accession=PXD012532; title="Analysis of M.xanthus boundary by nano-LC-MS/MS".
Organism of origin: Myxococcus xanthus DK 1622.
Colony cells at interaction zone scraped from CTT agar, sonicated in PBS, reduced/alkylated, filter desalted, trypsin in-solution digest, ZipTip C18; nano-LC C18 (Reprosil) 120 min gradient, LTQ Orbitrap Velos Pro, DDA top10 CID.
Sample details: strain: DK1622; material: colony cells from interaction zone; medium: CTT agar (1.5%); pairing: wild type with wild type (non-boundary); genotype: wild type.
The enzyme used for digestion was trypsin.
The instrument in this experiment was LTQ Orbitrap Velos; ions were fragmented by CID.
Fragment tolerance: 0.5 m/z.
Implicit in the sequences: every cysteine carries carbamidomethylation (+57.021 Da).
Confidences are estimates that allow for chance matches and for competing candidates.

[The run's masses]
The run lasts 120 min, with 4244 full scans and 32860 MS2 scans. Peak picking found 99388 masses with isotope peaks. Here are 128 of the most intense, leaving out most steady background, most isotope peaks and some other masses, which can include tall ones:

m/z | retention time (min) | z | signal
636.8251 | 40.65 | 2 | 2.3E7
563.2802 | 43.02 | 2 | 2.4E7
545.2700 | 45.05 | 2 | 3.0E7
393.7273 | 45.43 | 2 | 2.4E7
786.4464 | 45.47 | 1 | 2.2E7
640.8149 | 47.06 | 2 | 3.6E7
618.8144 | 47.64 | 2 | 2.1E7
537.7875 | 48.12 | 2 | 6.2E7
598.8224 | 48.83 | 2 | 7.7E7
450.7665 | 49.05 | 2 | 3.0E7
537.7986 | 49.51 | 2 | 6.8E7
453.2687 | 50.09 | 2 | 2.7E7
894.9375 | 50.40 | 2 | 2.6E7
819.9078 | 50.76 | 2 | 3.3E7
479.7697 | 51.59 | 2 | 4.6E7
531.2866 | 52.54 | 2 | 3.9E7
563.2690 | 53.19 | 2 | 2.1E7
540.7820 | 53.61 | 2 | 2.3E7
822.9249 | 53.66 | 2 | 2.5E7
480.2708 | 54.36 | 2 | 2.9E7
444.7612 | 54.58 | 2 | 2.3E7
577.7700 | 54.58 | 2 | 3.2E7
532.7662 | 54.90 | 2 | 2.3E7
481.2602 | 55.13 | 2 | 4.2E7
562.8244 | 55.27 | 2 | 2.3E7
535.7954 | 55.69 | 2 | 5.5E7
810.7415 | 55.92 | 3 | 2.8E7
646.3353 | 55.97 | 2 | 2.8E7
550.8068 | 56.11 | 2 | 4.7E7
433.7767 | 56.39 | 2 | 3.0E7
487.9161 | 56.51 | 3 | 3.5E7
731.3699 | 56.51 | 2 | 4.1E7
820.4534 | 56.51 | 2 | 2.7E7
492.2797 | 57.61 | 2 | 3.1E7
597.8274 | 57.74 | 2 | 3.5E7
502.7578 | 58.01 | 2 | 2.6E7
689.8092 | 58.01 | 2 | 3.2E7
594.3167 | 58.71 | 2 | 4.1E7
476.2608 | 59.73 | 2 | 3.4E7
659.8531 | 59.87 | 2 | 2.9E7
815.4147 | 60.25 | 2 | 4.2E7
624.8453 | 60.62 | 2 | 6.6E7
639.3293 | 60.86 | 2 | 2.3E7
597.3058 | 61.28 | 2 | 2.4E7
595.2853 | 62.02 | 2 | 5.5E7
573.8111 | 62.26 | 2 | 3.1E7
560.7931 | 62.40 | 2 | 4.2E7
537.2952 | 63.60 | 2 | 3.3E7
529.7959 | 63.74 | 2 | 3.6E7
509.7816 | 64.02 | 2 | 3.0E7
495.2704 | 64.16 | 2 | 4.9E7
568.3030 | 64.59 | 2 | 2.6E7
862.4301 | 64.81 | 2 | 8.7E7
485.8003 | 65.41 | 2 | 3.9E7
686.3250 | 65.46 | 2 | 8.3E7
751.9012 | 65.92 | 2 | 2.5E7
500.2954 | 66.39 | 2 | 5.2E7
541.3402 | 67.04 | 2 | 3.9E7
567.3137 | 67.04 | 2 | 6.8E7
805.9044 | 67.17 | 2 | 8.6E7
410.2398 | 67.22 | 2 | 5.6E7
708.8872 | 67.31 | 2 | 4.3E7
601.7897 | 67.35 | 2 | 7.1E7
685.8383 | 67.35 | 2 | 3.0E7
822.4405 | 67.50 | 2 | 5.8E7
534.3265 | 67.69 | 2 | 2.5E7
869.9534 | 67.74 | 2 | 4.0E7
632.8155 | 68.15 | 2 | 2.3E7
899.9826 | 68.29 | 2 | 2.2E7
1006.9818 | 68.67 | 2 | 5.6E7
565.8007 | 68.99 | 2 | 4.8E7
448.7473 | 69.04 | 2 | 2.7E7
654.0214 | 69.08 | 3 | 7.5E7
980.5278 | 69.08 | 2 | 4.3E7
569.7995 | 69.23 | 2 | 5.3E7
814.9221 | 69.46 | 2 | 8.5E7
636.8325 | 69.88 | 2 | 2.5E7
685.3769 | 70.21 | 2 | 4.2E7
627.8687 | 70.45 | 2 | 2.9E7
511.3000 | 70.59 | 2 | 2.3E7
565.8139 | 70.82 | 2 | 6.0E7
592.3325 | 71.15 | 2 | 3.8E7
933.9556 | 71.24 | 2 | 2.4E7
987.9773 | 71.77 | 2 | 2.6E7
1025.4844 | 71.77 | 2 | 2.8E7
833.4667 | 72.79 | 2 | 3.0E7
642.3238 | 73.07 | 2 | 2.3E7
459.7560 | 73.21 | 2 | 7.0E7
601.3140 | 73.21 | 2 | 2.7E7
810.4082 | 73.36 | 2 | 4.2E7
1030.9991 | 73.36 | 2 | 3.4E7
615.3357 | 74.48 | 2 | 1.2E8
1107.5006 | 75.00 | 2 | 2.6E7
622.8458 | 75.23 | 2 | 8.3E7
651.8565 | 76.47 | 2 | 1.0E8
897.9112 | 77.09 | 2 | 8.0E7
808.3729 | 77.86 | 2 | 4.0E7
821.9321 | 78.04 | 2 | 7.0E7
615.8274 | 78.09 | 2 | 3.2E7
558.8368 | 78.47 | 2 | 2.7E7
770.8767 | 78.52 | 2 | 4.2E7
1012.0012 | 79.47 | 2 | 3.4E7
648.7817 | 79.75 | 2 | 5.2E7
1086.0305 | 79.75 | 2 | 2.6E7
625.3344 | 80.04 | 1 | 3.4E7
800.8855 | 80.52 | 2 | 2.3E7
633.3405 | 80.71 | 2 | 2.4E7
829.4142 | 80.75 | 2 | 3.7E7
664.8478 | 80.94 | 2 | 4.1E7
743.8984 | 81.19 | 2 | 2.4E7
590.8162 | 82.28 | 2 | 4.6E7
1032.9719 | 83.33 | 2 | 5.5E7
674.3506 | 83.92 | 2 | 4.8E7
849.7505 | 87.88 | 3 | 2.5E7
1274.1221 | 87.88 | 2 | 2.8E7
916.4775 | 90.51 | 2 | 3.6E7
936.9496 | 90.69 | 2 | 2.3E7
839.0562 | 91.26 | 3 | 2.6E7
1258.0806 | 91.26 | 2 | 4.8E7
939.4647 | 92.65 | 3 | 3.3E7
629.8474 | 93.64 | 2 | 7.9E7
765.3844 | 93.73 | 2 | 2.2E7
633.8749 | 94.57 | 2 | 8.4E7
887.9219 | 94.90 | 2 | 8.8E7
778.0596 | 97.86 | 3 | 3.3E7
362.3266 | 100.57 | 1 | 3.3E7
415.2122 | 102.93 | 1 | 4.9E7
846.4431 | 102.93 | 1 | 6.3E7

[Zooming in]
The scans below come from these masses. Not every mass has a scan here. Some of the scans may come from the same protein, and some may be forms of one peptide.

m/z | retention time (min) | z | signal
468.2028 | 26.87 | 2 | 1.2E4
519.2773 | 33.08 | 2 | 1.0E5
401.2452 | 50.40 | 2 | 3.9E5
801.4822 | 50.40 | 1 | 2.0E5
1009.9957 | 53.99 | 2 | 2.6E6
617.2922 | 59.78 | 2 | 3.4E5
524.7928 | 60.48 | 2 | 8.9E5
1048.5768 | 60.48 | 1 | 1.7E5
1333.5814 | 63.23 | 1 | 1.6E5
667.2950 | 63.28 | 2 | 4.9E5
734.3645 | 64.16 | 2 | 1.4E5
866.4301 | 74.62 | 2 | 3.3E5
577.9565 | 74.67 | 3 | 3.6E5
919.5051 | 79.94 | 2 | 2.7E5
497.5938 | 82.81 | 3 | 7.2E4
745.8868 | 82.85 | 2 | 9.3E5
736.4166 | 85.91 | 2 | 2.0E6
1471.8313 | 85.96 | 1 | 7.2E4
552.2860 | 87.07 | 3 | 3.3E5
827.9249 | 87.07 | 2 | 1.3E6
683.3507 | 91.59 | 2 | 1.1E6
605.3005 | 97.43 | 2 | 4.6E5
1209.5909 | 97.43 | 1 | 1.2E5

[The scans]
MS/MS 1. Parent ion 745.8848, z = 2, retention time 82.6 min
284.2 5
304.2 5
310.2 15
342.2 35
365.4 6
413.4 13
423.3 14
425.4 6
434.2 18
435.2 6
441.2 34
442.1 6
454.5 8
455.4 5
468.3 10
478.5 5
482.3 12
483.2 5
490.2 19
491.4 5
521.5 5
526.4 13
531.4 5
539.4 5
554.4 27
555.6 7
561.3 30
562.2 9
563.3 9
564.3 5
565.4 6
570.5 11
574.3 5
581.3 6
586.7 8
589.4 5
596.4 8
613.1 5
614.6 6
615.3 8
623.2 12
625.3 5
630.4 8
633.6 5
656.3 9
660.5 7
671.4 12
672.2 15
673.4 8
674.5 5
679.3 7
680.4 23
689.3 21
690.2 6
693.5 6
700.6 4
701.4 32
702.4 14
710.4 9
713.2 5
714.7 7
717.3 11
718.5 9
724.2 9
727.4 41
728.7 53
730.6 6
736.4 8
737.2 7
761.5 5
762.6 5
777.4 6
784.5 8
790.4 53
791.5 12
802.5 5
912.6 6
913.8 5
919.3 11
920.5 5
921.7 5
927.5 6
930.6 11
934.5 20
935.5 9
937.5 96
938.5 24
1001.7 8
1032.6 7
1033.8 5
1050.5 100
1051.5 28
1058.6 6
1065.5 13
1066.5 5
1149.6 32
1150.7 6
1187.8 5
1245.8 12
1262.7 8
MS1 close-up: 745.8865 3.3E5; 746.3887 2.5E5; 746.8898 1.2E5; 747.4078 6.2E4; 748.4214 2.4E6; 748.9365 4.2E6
Sequence: MPLVLFTQAGEER - 0.99
Protein: Lipoprotein (MXAN_0822, Q1DE38)
Matched peaks: 1050.5 is y(9); 937.5 is y(8); 790.4 is y(7); 342.2 is b(3); 441.2 is b(4); 1149.6 is y(10); 701.4 is b(6); 561.3 is y(5); 1051.5 is y(9) isotope; 554.4 is b(5); 938.5 is y(8) isotope; 680.4 is y(12)^2+; 689.3 is y(6); 490.2 is y(4); 702.4 is b(6) isotope; 423.3 is b(4)-H2O; 526.4 is a(5); 791.5 is y(7) isotope; 671.4 is y(12)-H2O^2+ or y(6)-H2O; 930.6 is b(8); 562.2 is y(5) isotope; 1262.7 is y(11); 784.5 is b(7)-H2O; 1001.7 is b(9); 1032.6 is y(9)-H2O; 690.2 is y(6) isotope; 1150.7 is y(10) isotope; 442.1 is b(4) isotope; 1058.6 is b(10); 912.6 is b(8)-H2O; 491.4 is y(4) isotope; 304.2 is y(2); 802.5 is b(7); 1033.8 is y(9)-H2O isotope

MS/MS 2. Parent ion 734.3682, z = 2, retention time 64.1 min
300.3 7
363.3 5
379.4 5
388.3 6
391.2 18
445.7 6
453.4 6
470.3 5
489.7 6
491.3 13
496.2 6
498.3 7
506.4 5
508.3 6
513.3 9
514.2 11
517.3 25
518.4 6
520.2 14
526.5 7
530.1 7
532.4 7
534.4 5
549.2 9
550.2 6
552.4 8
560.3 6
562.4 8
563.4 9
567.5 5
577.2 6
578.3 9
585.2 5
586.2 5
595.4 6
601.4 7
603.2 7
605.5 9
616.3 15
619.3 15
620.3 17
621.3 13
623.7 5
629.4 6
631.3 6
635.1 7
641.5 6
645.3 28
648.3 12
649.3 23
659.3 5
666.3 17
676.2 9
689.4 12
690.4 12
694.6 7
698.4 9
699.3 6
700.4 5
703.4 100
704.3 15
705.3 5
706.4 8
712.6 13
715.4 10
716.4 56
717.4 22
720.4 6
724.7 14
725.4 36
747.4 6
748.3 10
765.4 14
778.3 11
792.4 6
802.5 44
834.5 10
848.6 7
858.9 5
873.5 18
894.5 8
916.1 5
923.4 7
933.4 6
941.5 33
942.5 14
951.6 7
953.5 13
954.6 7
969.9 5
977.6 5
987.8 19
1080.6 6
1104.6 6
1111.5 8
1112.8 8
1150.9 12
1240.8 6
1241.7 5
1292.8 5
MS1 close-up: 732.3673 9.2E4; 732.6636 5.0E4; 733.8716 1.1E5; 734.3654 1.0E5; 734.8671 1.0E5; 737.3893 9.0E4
Sequence: VSMYNAVSVENVR - 0.99
Protein: Phosphoserine aminotransferase (serC, Q1D2L9)
Matched peaks: 703.4 is y(6); 802.5 is y(7); 725.4 is precursor-H2O^2+; 517.3 is y(4); 649.3 is b(6)-NH3; 873.5 is y(8); 666.3 is b(6); 704.3 is y(6) isotope; 616.3 is y(5); 765.4 is b(7); 648.3 is b(6)-H2O; 748.3 is b(7)-NH3; 834.5 is b(8)-H2O; 578.3 is b(5)-NH3; 951.6 is b(9); 923.4 is a(9); 518.4 is y(4) isotope; 747.4 is b(7)-H2O; 1080.6 is b(10); 933.4 is b(9)-H2O; 577.2 is b(5)-H2O; 388.3 is y(3); 595.4 is b(5)

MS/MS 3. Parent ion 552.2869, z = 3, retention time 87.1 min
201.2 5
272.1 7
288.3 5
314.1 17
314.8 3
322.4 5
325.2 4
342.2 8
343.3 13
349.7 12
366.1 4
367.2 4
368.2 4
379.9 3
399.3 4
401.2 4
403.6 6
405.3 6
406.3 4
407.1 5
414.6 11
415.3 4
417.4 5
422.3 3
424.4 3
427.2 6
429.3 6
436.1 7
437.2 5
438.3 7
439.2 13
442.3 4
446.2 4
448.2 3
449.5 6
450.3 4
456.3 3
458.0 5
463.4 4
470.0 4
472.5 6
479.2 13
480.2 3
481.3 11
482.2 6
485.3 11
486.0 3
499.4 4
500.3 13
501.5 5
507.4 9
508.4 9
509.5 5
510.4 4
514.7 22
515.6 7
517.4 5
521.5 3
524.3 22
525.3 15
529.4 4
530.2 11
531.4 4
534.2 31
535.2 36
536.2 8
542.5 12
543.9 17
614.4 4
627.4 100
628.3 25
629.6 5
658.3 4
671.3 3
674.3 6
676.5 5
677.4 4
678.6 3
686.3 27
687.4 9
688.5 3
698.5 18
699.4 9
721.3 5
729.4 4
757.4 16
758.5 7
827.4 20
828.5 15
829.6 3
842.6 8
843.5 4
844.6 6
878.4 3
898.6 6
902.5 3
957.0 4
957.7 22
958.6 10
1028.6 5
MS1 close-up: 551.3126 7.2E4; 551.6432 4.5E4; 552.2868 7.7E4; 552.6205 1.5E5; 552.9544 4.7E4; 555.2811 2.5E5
Sequence: VDDVAWAAEAPLELR - 0.99
Protein: Lipoprotein (MXAN_0822, Q1DE38)
Matched peaks: 627.4 is y(5); 686.3 is b(6); 628.3 is y(5) isotope; 514.7 is b(10)^2+; 827.4 is y(7); 698.5 is y(6); 757.4 is b(7); 500.3 is b(5); 479.2 is b(9)^2+; 349.7 is y(6)^2+; 485.3 is y(9)^2+; 414.6 is y(7)^2+ or b(8)^2+; 699.4 is y(6) isotope; 687.4 is b(6) isotope; 758.5 is b(7) isotope; 898.6 is y(8); 429.3 is b(4); 288.3 is y(2); 501.5 is b(5) isotope; 399.3 is y(3)-H2O

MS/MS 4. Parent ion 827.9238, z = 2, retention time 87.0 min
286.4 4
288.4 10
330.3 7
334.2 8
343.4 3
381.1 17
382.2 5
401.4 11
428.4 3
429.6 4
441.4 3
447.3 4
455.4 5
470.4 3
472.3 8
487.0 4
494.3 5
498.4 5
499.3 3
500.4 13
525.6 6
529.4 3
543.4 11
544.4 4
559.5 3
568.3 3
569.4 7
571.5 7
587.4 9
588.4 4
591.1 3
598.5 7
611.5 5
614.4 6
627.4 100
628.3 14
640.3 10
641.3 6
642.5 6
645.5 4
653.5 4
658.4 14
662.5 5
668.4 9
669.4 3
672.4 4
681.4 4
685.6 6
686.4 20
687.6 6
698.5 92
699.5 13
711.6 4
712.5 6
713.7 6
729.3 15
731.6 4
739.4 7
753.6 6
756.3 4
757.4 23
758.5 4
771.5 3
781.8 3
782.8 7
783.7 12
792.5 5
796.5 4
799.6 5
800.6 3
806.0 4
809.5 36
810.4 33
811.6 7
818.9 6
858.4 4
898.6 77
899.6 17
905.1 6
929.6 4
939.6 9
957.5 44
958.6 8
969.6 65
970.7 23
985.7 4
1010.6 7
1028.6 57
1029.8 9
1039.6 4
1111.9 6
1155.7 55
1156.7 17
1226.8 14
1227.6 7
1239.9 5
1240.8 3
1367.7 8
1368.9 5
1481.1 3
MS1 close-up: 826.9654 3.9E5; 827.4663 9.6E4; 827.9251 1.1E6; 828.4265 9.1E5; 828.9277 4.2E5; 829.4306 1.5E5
Same neutral mass as scan 3, at another charge and at about the same time. The peaks in common include scan 3's b(5), b(6), b(7), y(2), y(5), y(6) and y(8).
Sequence: VDDVAWAAEAPLELR - 0.60; alternatively VDDVAWAEAAPLELR - 0.40
More than one sequence is compatible with the scan.
Protein: Lipoprotein (MXAN_0822, Q1DE38), if the peptide is right
Matched peaks for the leading candidate: 627.4 is y(5); 698.5 is y(6); 898.6 is y(8); 969.6 is y(9); 1028.6 is b(10); 1155.7 is y(10); 957.5 is b(9); 970.7 is y(9) isotope; 757.4 is b(7); 686.4 is b(6); 1156.7 is y(10) isotope; 899.6 is y(8) isotope; 1226.8 is y(11); 658.4 is a(6); 628.3 is y(5) isotope; 699.5 is y(6) isotope; 500.4 is b(5); 401.4 is a(4); 288.4 is y(2); 939.6 is b(9)-H2O; 1029.8 is b(10) isotope; 668.4 is b(6)-H2O; 1367.7 is b(13); 958.6 is b(9) isotope; 472.3 is a(5); 739.4 is b(7)-H2O; 1010.6 is b(10)-H2O; 1227.6 is y(11) isotope; 330.3 is b(3); 687.6 is b(6) isotope; 1368.9 is b(13) isotope; 758.5 is b(7) isotope; 669.4 is b(6)-H2O isotope

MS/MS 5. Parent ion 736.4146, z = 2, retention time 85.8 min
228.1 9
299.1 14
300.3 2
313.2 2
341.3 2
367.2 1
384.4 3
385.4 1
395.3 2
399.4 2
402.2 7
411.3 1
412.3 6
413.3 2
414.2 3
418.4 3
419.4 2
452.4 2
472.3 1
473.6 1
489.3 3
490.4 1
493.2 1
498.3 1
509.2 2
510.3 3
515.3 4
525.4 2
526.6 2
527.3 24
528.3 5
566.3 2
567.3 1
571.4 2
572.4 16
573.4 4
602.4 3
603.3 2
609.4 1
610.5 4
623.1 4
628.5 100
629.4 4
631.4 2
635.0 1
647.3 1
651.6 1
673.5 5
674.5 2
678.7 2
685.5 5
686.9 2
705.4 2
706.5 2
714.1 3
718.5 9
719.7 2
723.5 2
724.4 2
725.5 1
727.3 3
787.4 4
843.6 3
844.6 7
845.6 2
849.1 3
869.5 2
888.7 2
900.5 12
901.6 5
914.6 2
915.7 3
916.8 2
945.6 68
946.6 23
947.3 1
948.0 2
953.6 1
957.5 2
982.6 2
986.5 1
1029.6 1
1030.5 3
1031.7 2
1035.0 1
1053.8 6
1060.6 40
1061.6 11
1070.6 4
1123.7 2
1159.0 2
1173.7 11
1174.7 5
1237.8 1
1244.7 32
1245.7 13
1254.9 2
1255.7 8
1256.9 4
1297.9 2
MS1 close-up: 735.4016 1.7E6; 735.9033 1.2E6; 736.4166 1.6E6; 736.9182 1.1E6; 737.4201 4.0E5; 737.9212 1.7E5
Sequence: VQALDPYLGLGGLR - 0.99
Protein: Lipoprotein (MXAN_0822, Q1DE38)
Matched peaks: 945.6 is y(9); 1060.6 is y(10); 1244.7 is y(12); 527.3 is b(5); 946.6 is y(9) isotope; 572.4 is y(6); 299.1 is b(3); 1245.7 is y(12) isotope; 900.5 is b(8); 1061.6 is y(10) isotope; 1173.7 is y(11); 228.1 is b(2); 402.2 is y(4); 412.3 is b(4); 901.6 is b(8) isotope; 685.5 is y(7); 1174.7 is y(11) isotope; 528.3 is b(5) isotope; 787.4 is b(7); 573.4 is y(6) isotope; 1070.6 is b(10); 515.3 is y(5); 510.3 is b(5)-NH3; 957.5 is b(9); 509.2 is b(5)-H2O; 686.9 is y(13)^2+; 413.3 is b(4) isotope

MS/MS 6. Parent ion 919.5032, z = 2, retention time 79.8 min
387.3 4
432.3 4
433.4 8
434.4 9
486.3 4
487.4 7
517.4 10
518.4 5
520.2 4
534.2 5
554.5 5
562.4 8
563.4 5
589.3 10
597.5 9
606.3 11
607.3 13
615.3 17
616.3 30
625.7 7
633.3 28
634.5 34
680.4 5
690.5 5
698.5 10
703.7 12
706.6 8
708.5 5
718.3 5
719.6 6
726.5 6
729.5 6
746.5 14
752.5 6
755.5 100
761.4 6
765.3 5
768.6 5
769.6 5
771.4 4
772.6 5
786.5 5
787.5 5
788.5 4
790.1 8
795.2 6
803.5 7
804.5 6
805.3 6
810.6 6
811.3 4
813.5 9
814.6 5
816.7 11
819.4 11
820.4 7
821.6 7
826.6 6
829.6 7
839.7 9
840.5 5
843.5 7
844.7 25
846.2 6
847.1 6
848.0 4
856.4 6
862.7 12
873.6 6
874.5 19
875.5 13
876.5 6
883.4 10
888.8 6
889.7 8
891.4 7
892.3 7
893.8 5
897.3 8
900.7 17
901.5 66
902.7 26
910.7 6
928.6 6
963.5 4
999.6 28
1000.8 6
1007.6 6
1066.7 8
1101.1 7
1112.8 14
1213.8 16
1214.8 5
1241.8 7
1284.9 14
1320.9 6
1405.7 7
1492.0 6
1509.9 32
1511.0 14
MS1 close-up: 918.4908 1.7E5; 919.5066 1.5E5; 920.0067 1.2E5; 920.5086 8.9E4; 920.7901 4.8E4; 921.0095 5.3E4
Sequence: SIQPGAATLADDTPLLVR - 0.99
Protein: Lipoprotein (MXAN_0822, Q1DE38)
Matched peaks: 755.5 is y(15)^2+; 1509.9 is y(15); 999.6 is y(9); 1213.8 is y(11); 1511.0 is y(15) isotope; 1284.9 is y(12); 1112.8 is y(10); 607.3 is b(7)-H2O; 819.4 is y(16)^2+; 698.5 is y(6) or a(8); 813.5 is y(7); 597.5 is y(5) or a(7); 839.7 is b(9); 1241.8 is b(13); 821.6 is b(9)-H2O; 1007.6 is b(11)-H2O; 1492.0 is y(15)-H2O; 928.6 is y(8); 726.5 is b(8); 1000.8 is y(9) isotope; 840.5 is b(9) isotope; 708.5 is b(8)-H2O; 554.5 is b(6); 1214.8 is y(11) isotope; 814.6 is y(7) isotope; 387.3 is y(3)

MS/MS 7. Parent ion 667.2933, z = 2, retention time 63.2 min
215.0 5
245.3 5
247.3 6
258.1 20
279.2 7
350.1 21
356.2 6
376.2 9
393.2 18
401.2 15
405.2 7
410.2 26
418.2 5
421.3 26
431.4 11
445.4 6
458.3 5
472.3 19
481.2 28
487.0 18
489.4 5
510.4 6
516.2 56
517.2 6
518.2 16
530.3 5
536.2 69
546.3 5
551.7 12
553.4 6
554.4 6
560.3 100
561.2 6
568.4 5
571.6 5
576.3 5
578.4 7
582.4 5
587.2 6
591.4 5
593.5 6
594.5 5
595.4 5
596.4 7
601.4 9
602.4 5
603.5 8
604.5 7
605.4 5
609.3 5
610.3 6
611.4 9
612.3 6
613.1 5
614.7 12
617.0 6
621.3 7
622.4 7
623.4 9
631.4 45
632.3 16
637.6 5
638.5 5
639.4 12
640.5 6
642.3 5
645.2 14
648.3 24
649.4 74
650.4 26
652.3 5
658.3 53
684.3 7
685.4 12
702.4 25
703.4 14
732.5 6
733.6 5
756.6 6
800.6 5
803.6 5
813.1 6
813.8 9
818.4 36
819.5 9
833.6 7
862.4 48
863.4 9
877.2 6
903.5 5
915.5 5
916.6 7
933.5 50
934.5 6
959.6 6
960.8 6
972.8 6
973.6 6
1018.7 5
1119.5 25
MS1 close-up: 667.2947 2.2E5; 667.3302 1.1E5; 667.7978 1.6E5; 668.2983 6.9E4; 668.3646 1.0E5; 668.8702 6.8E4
Sequence: TLWACADPEDR - 0.99
Protein: Lipoprotein (MXAN_0822, Q1DE38)
Matched peaks: 560.3 is y(9)^2+; 516.2 is y(4); 658.3 is precursor-H2O^2+; 933.5 is y(8); 862.4 is y(7); 631.4 is y(5); 818.4 is b(7); 1119.5 is y(9); 702.4 is y(6); 472.3 is b(4); 401.2 is b(3) or y(3)-H2O; 703.4 is b(6); 685.4 is b(6)-H2O; 819.5 is b(7) isotope; 863.4 is y(7) isotope; 684.3 is y(6)-H2O; 517.2 is y(4) isotope; 934.5 is y(8) isotope

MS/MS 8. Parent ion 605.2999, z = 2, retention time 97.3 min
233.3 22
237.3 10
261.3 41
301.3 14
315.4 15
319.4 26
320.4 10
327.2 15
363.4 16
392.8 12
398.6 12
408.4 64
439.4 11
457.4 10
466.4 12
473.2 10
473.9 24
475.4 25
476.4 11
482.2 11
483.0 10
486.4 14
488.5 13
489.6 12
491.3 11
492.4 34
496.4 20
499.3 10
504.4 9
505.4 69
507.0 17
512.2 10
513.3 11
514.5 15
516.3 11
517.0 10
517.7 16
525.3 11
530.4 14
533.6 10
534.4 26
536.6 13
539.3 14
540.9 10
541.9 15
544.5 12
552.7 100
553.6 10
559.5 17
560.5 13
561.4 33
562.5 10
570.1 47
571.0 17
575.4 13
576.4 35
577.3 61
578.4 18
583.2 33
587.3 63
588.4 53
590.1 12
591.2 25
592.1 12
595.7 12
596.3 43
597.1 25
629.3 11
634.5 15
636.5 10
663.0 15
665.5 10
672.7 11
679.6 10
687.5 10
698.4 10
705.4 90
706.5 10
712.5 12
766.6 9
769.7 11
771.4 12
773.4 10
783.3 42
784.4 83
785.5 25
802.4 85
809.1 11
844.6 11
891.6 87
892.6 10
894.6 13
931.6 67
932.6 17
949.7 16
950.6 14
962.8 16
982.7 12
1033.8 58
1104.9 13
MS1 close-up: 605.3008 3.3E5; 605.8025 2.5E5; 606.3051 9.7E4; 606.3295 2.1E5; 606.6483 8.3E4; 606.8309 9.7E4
Sequence: FLFPEAWAAAS - 0.99
Protein: Cytochrome c oxidase, subunit III (coxC, Q1CZF0)
Matched peaks: 705.4 is y(7); 891.6 is b(7); 802.4 is y(8); 505.4 is y(5) or b(4); 408.4 is b(3); 1033.8 is b(9); 596.3 is precursor-H2O^2+; 261.3 is b(2); 576.4 is y(6); 319.4 is y(4); 233.3 is a(2); 949.7 is y(9); 634.5 is b(5); 706.5 is y(7) isotope; 687.5 is b(6)-H2O or y(7)-H2O; 892.6 is b(7) isotope

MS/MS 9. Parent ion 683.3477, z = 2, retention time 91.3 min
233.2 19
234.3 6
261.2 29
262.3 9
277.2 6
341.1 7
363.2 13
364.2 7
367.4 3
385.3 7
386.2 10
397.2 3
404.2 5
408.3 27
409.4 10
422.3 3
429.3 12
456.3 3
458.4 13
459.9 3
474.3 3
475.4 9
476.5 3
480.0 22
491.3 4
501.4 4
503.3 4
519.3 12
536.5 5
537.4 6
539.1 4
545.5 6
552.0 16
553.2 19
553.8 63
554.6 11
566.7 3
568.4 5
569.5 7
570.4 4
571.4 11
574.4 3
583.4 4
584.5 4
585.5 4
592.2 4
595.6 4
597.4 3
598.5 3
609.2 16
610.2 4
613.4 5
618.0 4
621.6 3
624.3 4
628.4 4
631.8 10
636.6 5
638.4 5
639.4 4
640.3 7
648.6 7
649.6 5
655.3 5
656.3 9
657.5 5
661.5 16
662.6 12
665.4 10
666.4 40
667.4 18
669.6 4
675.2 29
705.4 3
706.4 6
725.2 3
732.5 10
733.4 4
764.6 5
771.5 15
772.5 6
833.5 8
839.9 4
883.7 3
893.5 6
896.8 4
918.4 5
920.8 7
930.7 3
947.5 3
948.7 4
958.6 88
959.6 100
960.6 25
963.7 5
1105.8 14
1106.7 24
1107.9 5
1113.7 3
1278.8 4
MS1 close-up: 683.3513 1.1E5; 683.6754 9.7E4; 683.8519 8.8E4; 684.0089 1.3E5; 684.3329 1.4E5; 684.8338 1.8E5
Against scan 8, this peptide measures about 156.10 Da heavier. Shared peaks include scan 8's b(2) and b(3). Moved by the same mass: scan 8's y(4) to 475.4 (y(5) here), y(6) to 732.5 (y(7) here), y(8) to 958.6 (y(9) here), y(9) to 1105.8 (y(10) here).
Sequence: FLFPEAWAAASR - 0.99
Protein: Cytochrome c oxidase, subunit III (coxC, Q1CZF0)
Matched peaks: 958.6 is y(9); 261.2 is b(2); 408.3 is b(3); 480.0 is y(9)^2+; 233.2 is a(2); 661.5 is y(6); 1105.8 is y(10); 458.4 is y(5)-NH3; 409.4 is b(3) isotope; 386.2 is y(4)-H2O; 732.5 is y(7); 475.4 is y(5); 404.2 is y(4); 733.4 is y(7) isotope; 705.4 is b(6); 476.5 is y(5) isotope

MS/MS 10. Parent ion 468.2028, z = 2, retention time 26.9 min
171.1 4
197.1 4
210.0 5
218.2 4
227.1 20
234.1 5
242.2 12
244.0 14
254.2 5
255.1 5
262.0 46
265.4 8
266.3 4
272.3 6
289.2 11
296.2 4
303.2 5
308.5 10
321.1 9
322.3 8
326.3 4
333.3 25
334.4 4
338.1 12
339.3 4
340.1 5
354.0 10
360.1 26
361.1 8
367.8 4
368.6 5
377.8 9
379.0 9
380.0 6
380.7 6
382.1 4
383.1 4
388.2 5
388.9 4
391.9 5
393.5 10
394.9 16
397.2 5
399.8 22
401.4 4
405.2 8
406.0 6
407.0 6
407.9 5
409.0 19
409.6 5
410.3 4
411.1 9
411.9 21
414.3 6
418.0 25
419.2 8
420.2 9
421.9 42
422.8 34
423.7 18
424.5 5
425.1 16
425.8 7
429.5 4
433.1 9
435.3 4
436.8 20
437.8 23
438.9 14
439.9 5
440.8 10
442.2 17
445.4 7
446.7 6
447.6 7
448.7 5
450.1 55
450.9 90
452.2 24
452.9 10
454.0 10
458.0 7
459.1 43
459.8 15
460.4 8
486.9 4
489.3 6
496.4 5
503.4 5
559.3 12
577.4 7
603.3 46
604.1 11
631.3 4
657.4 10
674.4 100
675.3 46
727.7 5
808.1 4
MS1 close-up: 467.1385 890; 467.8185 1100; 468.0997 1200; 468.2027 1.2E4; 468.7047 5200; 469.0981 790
Sequence: TCANEANR - 0.80
Protein: Lipoprotein (MXAN_0822, Q1DE38), if the peptide is right
Matched peaks: 674.4 is y(6); 675.3 is y(6) isotope; 262.0 is b(2); 603.3 is y(5); 459.1 is precursor-H2O^2+; 360.1 is y(3); 333.3 is b(3); 244.0 is b(2)-H2O; 559.3 is b(5)-NH3; 289.2 is y(2); 361.1 is y(3) isotope; 489.3 is y(4); 234.1 is a(2)

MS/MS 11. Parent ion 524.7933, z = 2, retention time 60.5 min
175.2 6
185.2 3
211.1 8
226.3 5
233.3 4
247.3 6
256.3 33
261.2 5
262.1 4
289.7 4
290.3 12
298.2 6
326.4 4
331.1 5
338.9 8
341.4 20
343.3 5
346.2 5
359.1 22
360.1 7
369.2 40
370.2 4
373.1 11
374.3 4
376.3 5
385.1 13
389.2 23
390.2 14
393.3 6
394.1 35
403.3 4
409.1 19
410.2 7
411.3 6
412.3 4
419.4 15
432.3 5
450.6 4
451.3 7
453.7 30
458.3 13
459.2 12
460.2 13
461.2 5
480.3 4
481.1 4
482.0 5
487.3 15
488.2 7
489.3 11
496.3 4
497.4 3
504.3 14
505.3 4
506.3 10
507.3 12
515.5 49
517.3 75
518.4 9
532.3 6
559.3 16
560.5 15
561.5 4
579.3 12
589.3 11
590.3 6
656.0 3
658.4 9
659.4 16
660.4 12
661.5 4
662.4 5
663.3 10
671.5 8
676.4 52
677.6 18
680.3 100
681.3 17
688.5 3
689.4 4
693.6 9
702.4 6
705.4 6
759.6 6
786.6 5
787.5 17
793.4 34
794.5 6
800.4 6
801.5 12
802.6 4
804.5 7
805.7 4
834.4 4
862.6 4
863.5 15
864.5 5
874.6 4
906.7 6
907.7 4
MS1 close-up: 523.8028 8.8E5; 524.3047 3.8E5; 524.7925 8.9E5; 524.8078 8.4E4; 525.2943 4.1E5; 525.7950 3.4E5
Sequence: AALLYGAVDR - 0.99
Protein: Phosphoserine aminotransferase (serC, Q1D2L9)
Matched peaks: 680.3 is y(6); 517.3 is y(5); 515.5 is precursor-H2O^2+; 369.2 is b(4); 793.4 is y(7); 256.3 is b(3); 453.7 is y(8)^2+; 389.2 is y(3); 681.3 is y(6) isotope; 504.3 is a(5); 460.2 is y(4); 489.3 is y(9)^2+; 589.3 is b(6); 663.3 is y(6)-NH3; 518.4 is y(5) isotope; 532.3 is b(5); 175.2 is y(1); 794.5 is y(7) isotope; 759.6 is b(8); 662.4 is y(6)-H2O; 461.2 is y(4) isotope; 874.6 is b(9); 370.2 is b(4) isotope

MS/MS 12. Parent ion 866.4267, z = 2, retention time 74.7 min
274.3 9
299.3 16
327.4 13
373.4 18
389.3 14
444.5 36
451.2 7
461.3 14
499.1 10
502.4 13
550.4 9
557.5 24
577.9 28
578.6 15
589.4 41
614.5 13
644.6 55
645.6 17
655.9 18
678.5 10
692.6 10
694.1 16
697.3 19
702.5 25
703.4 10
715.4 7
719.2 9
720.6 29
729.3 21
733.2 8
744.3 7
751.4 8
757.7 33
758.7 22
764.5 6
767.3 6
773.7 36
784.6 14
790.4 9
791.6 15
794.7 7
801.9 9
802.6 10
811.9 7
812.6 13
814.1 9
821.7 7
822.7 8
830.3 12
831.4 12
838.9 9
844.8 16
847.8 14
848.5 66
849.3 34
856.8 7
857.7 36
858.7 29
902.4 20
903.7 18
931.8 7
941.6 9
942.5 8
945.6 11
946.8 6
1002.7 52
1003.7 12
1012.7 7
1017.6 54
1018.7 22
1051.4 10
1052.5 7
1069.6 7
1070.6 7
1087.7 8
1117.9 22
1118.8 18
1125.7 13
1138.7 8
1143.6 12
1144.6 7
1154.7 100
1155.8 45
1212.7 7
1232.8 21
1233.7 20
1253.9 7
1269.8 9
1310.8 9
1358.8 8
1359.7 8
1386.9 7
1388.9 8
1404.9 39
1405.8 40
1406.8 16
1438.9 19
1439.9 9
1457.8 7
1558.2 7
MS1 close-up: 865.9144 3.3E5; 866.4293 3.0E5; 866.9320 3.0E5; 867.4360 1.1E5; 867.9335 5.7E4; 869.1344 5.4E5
Sequence: EYEGVHDEAISLLTR - 0.99
Protein: Phosphoserine aminotransferase (serC, Q1D2L9)
Matched peaks: 1154.7 is y(10); 1017.6 is y(9); 1155.8 is y(10) isotope; 589.4 is y(5); 857.7 is precursor-H2O^2+; 773.7 is y(7); 720.6 is y(13)^2+; 577.9 is y(10)^2+; 702.5 is y(6); 1018.7 is y(9) isotope; 697.3 is b(6)-H2O; 655.9 is y(12)^2+; 389.3 is y(3); 461.3 is b(4)-H2O; 502.4 is y(4); 1143.6 is b(10); 830.3 is b(7); 703.4 is y(6) isotope; 550.4 is a(5); 1310.8 is y(12); 451.2 is a(4); 1212.7 is b(11)-H2O; 715.4 is b(6); 1144.6 is b(10) isotope

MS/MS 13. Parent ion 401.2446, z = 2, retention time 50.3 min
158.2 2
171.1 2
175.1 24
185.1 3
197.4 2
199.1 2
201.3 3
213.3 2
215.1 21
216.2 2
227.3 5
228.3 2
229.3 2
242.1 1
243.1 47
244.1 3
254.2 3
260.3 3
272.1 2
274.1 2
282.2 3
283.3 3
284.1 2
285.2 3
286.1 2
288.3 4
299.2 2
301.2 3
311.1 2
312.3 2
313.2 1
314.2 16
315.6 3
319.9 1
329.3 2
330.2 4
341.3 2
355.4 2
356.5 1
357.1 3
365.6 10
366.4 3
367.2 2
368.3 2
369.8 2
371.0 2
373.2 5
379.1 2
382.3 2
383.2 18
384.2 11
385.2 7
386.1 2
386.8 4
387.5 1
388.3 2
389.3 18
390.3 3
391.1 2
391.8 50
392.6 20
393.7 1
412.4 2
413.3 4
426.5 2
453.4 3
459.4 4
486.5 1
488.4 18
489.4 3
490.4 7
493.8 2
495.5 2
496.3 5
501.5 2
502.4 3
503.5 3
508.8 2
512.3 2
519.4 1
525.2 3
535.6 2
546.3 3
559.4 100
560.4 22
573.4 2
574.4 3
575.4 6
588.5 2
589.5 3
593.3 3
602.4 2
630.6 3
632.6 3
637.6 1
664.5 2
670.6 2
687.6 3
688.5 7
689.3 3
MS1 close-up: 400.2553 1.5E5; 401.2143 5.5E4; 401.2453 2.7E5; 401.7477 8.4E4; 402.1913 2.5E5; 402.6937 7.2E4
Sequence: LEAVTLR - 0.99
Protein: Lipoprotein (MXAN_0822, Q1DE38)
Matched peaks: 559.4 is y(5); 391.8 is precursor-H2O^2+; 243.1 is b(2); 175.1 is y(1); 560.4 is y(5) isotope; 215.1 is a(2); 389.3 is y(3); 488.4 is y(4); 314.2 is b(3); 688.5 is y(6); 496.3 is b(5)-H2O; 413.3 is b(4); 288.3 is y(2); 390.3 is y(3) isotope; 489.4 is y(4) isotope; 689.3 is y(6) isotope

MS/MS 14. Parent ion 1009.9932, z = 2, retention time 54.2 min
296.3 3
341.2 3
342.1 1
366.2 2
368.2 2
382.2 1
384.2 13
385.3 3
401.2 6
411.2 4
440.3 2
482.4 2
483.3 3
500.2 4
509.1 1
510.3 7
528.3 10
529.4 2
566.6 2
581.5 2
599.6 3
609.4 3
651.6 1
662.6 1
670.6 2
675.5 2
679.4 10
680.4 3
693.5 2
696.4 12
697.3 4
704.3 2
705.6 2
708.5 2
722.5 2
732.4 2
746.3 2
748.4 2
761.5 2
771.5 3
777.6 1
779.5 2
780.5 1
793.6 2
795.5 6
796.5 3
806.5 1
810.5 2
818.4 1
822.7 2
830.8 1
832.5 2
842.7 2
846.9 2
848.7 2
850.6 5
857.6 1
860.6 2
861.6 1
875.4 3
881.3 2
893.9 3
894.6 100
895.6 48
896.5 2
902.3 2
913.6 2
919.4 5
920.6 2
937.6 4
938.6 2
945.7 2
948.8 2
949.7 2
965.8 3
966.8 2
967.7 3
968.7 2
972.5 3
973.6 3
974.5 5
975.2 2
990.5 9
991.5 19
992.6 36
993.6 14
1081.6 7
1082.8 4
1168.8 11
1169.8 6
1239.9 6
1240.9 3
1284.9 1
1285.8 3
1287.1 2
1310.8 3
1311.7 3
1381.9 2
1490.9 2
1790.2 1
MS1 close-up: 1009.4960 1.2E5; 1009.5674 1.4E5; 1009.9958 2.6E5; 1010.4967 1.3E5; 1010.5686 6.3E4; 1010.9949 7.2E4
Sequence: not identified

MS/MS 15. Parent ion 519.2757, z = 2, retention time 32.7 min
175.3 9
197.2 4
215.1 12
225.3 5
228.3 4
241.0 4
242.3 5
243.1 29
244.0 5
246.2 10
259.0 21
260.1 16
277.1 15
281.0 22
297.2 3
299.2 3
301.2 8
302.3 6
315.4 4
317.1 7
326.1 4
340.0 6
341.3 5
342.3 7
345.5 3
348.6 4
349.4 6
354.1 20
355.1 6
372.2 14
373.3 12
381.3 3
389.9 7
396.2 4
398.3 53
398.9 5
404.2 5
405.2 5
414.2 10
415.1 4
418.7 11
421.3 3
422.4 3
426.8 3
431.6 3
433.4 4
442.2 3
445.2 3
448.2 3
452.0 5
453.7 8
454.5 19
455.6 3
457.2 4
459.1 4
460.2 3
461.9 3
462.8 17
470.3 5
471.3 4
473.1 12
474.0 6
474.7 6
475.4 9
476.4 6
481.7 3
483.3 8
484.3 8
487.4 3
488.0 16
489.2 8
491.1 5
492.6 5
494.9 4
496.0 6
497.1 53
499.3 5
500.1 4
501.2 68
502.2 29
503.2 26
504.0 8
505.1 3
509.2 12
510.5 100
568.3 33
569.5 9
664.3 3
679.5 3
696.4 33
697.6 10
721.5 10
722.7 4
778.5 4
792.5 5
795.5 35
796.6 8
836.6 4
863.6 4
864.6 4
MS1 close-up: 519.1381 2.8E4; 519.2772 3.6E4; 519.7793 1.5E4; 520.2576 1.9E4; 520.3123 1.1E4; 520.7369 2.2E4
Sequence: LEVQNHAAR - 0.99
Protein: Cytochrome c oxidase, subunit III (coxC, Q1CZF0)
Matched peaks: 510.5 is precursor-H2O^2+; 398.3 is y(7)^2+; 795.5 is y(7); 568.3 is y(5); 696.4 is y(6); 243.1 is b(2); 462.8 is y(8)^2+; 215.1 is a(2); 697.6 is y(6) isotope; 721.5 is b(6); 246.2 is y(2); 569.5 is y(5) isotope; 175.3 is y(1); 796.6 is y(7) isotope; 342.3 is b(3); 317.1 is y(3); 470.3 is b(4); 792.5 is b(7); 863.6 is b(8); 299.2 is y(3)-H2O

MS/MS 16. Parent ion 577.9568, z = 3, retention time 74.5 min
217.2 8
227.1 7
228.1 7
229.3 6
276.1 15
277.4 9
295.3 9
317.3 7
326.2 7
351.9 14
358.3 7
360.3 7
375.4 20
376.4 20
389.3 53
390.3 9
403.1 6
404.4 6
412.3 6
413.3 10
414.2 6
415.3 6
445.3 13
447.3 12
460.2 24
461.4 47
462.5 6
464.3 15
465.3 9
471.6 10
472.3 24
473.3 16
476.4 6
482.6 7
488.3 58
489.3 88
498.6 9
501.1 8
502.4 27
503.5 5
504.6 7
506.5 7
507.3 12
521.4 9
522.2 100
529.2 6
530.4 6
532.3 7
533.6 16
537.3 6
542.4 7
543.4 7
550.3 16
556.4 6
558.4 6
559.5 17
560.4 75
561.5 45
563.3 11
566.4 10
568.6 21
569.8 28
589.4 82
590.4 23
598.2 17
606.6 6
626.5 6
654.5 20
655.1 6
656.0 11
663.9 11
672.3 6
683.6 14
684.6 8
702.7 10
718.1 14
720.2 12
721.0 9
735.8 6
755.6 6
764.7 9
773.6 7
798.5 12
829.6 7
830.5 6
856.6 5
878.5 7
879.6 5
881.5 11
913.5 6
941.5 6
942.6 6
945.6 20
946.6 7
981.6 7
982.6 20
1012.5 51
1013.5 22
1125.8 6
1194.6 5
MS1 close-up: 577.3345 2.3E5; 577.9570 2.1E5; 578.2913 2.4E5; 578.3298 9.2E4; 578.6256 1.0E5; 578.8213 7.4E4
Same neutral mass as scan 12, in a different charge state and at about the same time. Recurring here: scan 12's y(3), y(4), y(5), y(6), y(7) and y(12)^2+.
Sequence: EYEGVHDEAISLLTR - 0.99
Protein: Phosphoserine aminotransferase (serC, Q1D2L9)
Matched peaks: 589.4 is y(5); 560.4 is b(5)-H2O; 389.3 is y(3); 1012.5 is b(9)-H2O; 502.4 is y(4); 590.4 is y(5) isotope; 1013.5 is b(9)-H2O isotope; 550.3 is a(5); 276.1 is y(2); 351.9 is y(6)^2+; 656.0 is y(12)^2+; 563.3 is b(10)-H2O^2+; 702.7 is y(6); 295.3 is y(5)^2+; 390.3 is y(3) isotope; 773.6 is y(7); 672.3 is b(12)^2+; 503.5 is y(4) isotope

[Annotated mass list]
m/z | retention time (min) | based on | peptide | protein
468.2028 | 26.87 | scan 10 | TCANEANR (uncertain) | Lipoprotein (Q1DE38), if the peptide is right
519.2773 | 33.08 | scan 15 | LEVQNHAAR | coxC
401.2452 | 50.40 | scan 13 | LEAVTLR | Lipoprotein (Q1DE38)
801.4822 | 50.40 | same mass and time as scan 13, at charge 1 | LEAVTLR | Lipoprotein (Q1DE38)
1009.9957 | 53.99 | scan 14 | unassigned | -
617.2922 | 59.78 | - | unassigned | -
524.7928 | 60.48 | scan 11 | AALLYGAVDR | serC
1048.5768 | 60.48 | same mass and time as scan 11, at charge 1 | AALLYGAVDR | serC
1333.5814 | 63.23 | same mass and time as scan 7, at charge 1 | TLWACADPEDR | Lipoprotein (Q1DE38)
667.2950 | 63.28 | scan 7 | TLWACADPEDR | Lipoprotein (Q1DE38)
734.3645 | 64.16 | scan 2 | VSMYNAVSVENVR | serC
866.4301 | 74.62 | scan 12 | EYEGVHDEAISLLTR | serC
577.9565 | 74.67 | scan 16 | EYEGVHDEAISLLTR | serC
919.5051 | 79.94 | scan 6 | SIQPGAATLADDTPLLVR | Lipoprotein (Q1DE38)
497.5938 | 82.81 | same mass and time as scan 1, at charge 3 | MPLVLFTQAGEER | Lipoprotein (Q1DE38)
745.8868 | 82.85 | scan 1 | MPLVLFTQAGEER | Lipoprotein (Q1DE38)
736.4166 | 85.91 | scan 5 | VQALDPYLGLGGLR | Lipoprotein (Q1DE38)
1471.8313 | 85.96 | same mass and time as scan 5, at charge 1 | VQALDPYLGLGGLR | Lipoprotein (Q1DE38)
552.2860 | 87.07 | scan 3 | VDDVAWAAEAPLELR | Lipoprotein (Q1DE38)
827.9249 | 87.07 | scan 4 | VDDVAWAAEAPLELR (uncertain) | Lipoprotein (Q1DE38), if the peptide is right
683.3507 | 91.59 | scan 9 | FLFPEAWAAASR | coxC
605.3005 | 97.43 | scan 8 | FLFPEAWAAAS | coxC
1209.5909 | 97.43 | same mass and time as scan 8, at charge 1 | FLFPEAWAAAS | coxC

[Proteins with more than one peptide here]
- Scans 1, 3, 5, 6, 7 and 13: 6 peptides of Lipoprotein (MXAN_0822, Q1DE38). These scans cover residues 82-92, 116-160, 190-204 and 230-236 of its 306 residues. Scans 4 and 10 may belong here too.
- Scans 2, 11, 12 and 16: 3 peptides of Phosphoserine aminotransferase (serC, Q1D2L9). These scans cover residues 44-58, 272-281 and 336-348 of its 362 residues.
- Scans 8, 9 and 15: 3 peptides of Cytochrome c oxidase, subunit III (coxC, Q1CZF0). These scans cover residues 25-33 and 59-70 of its 222 residues.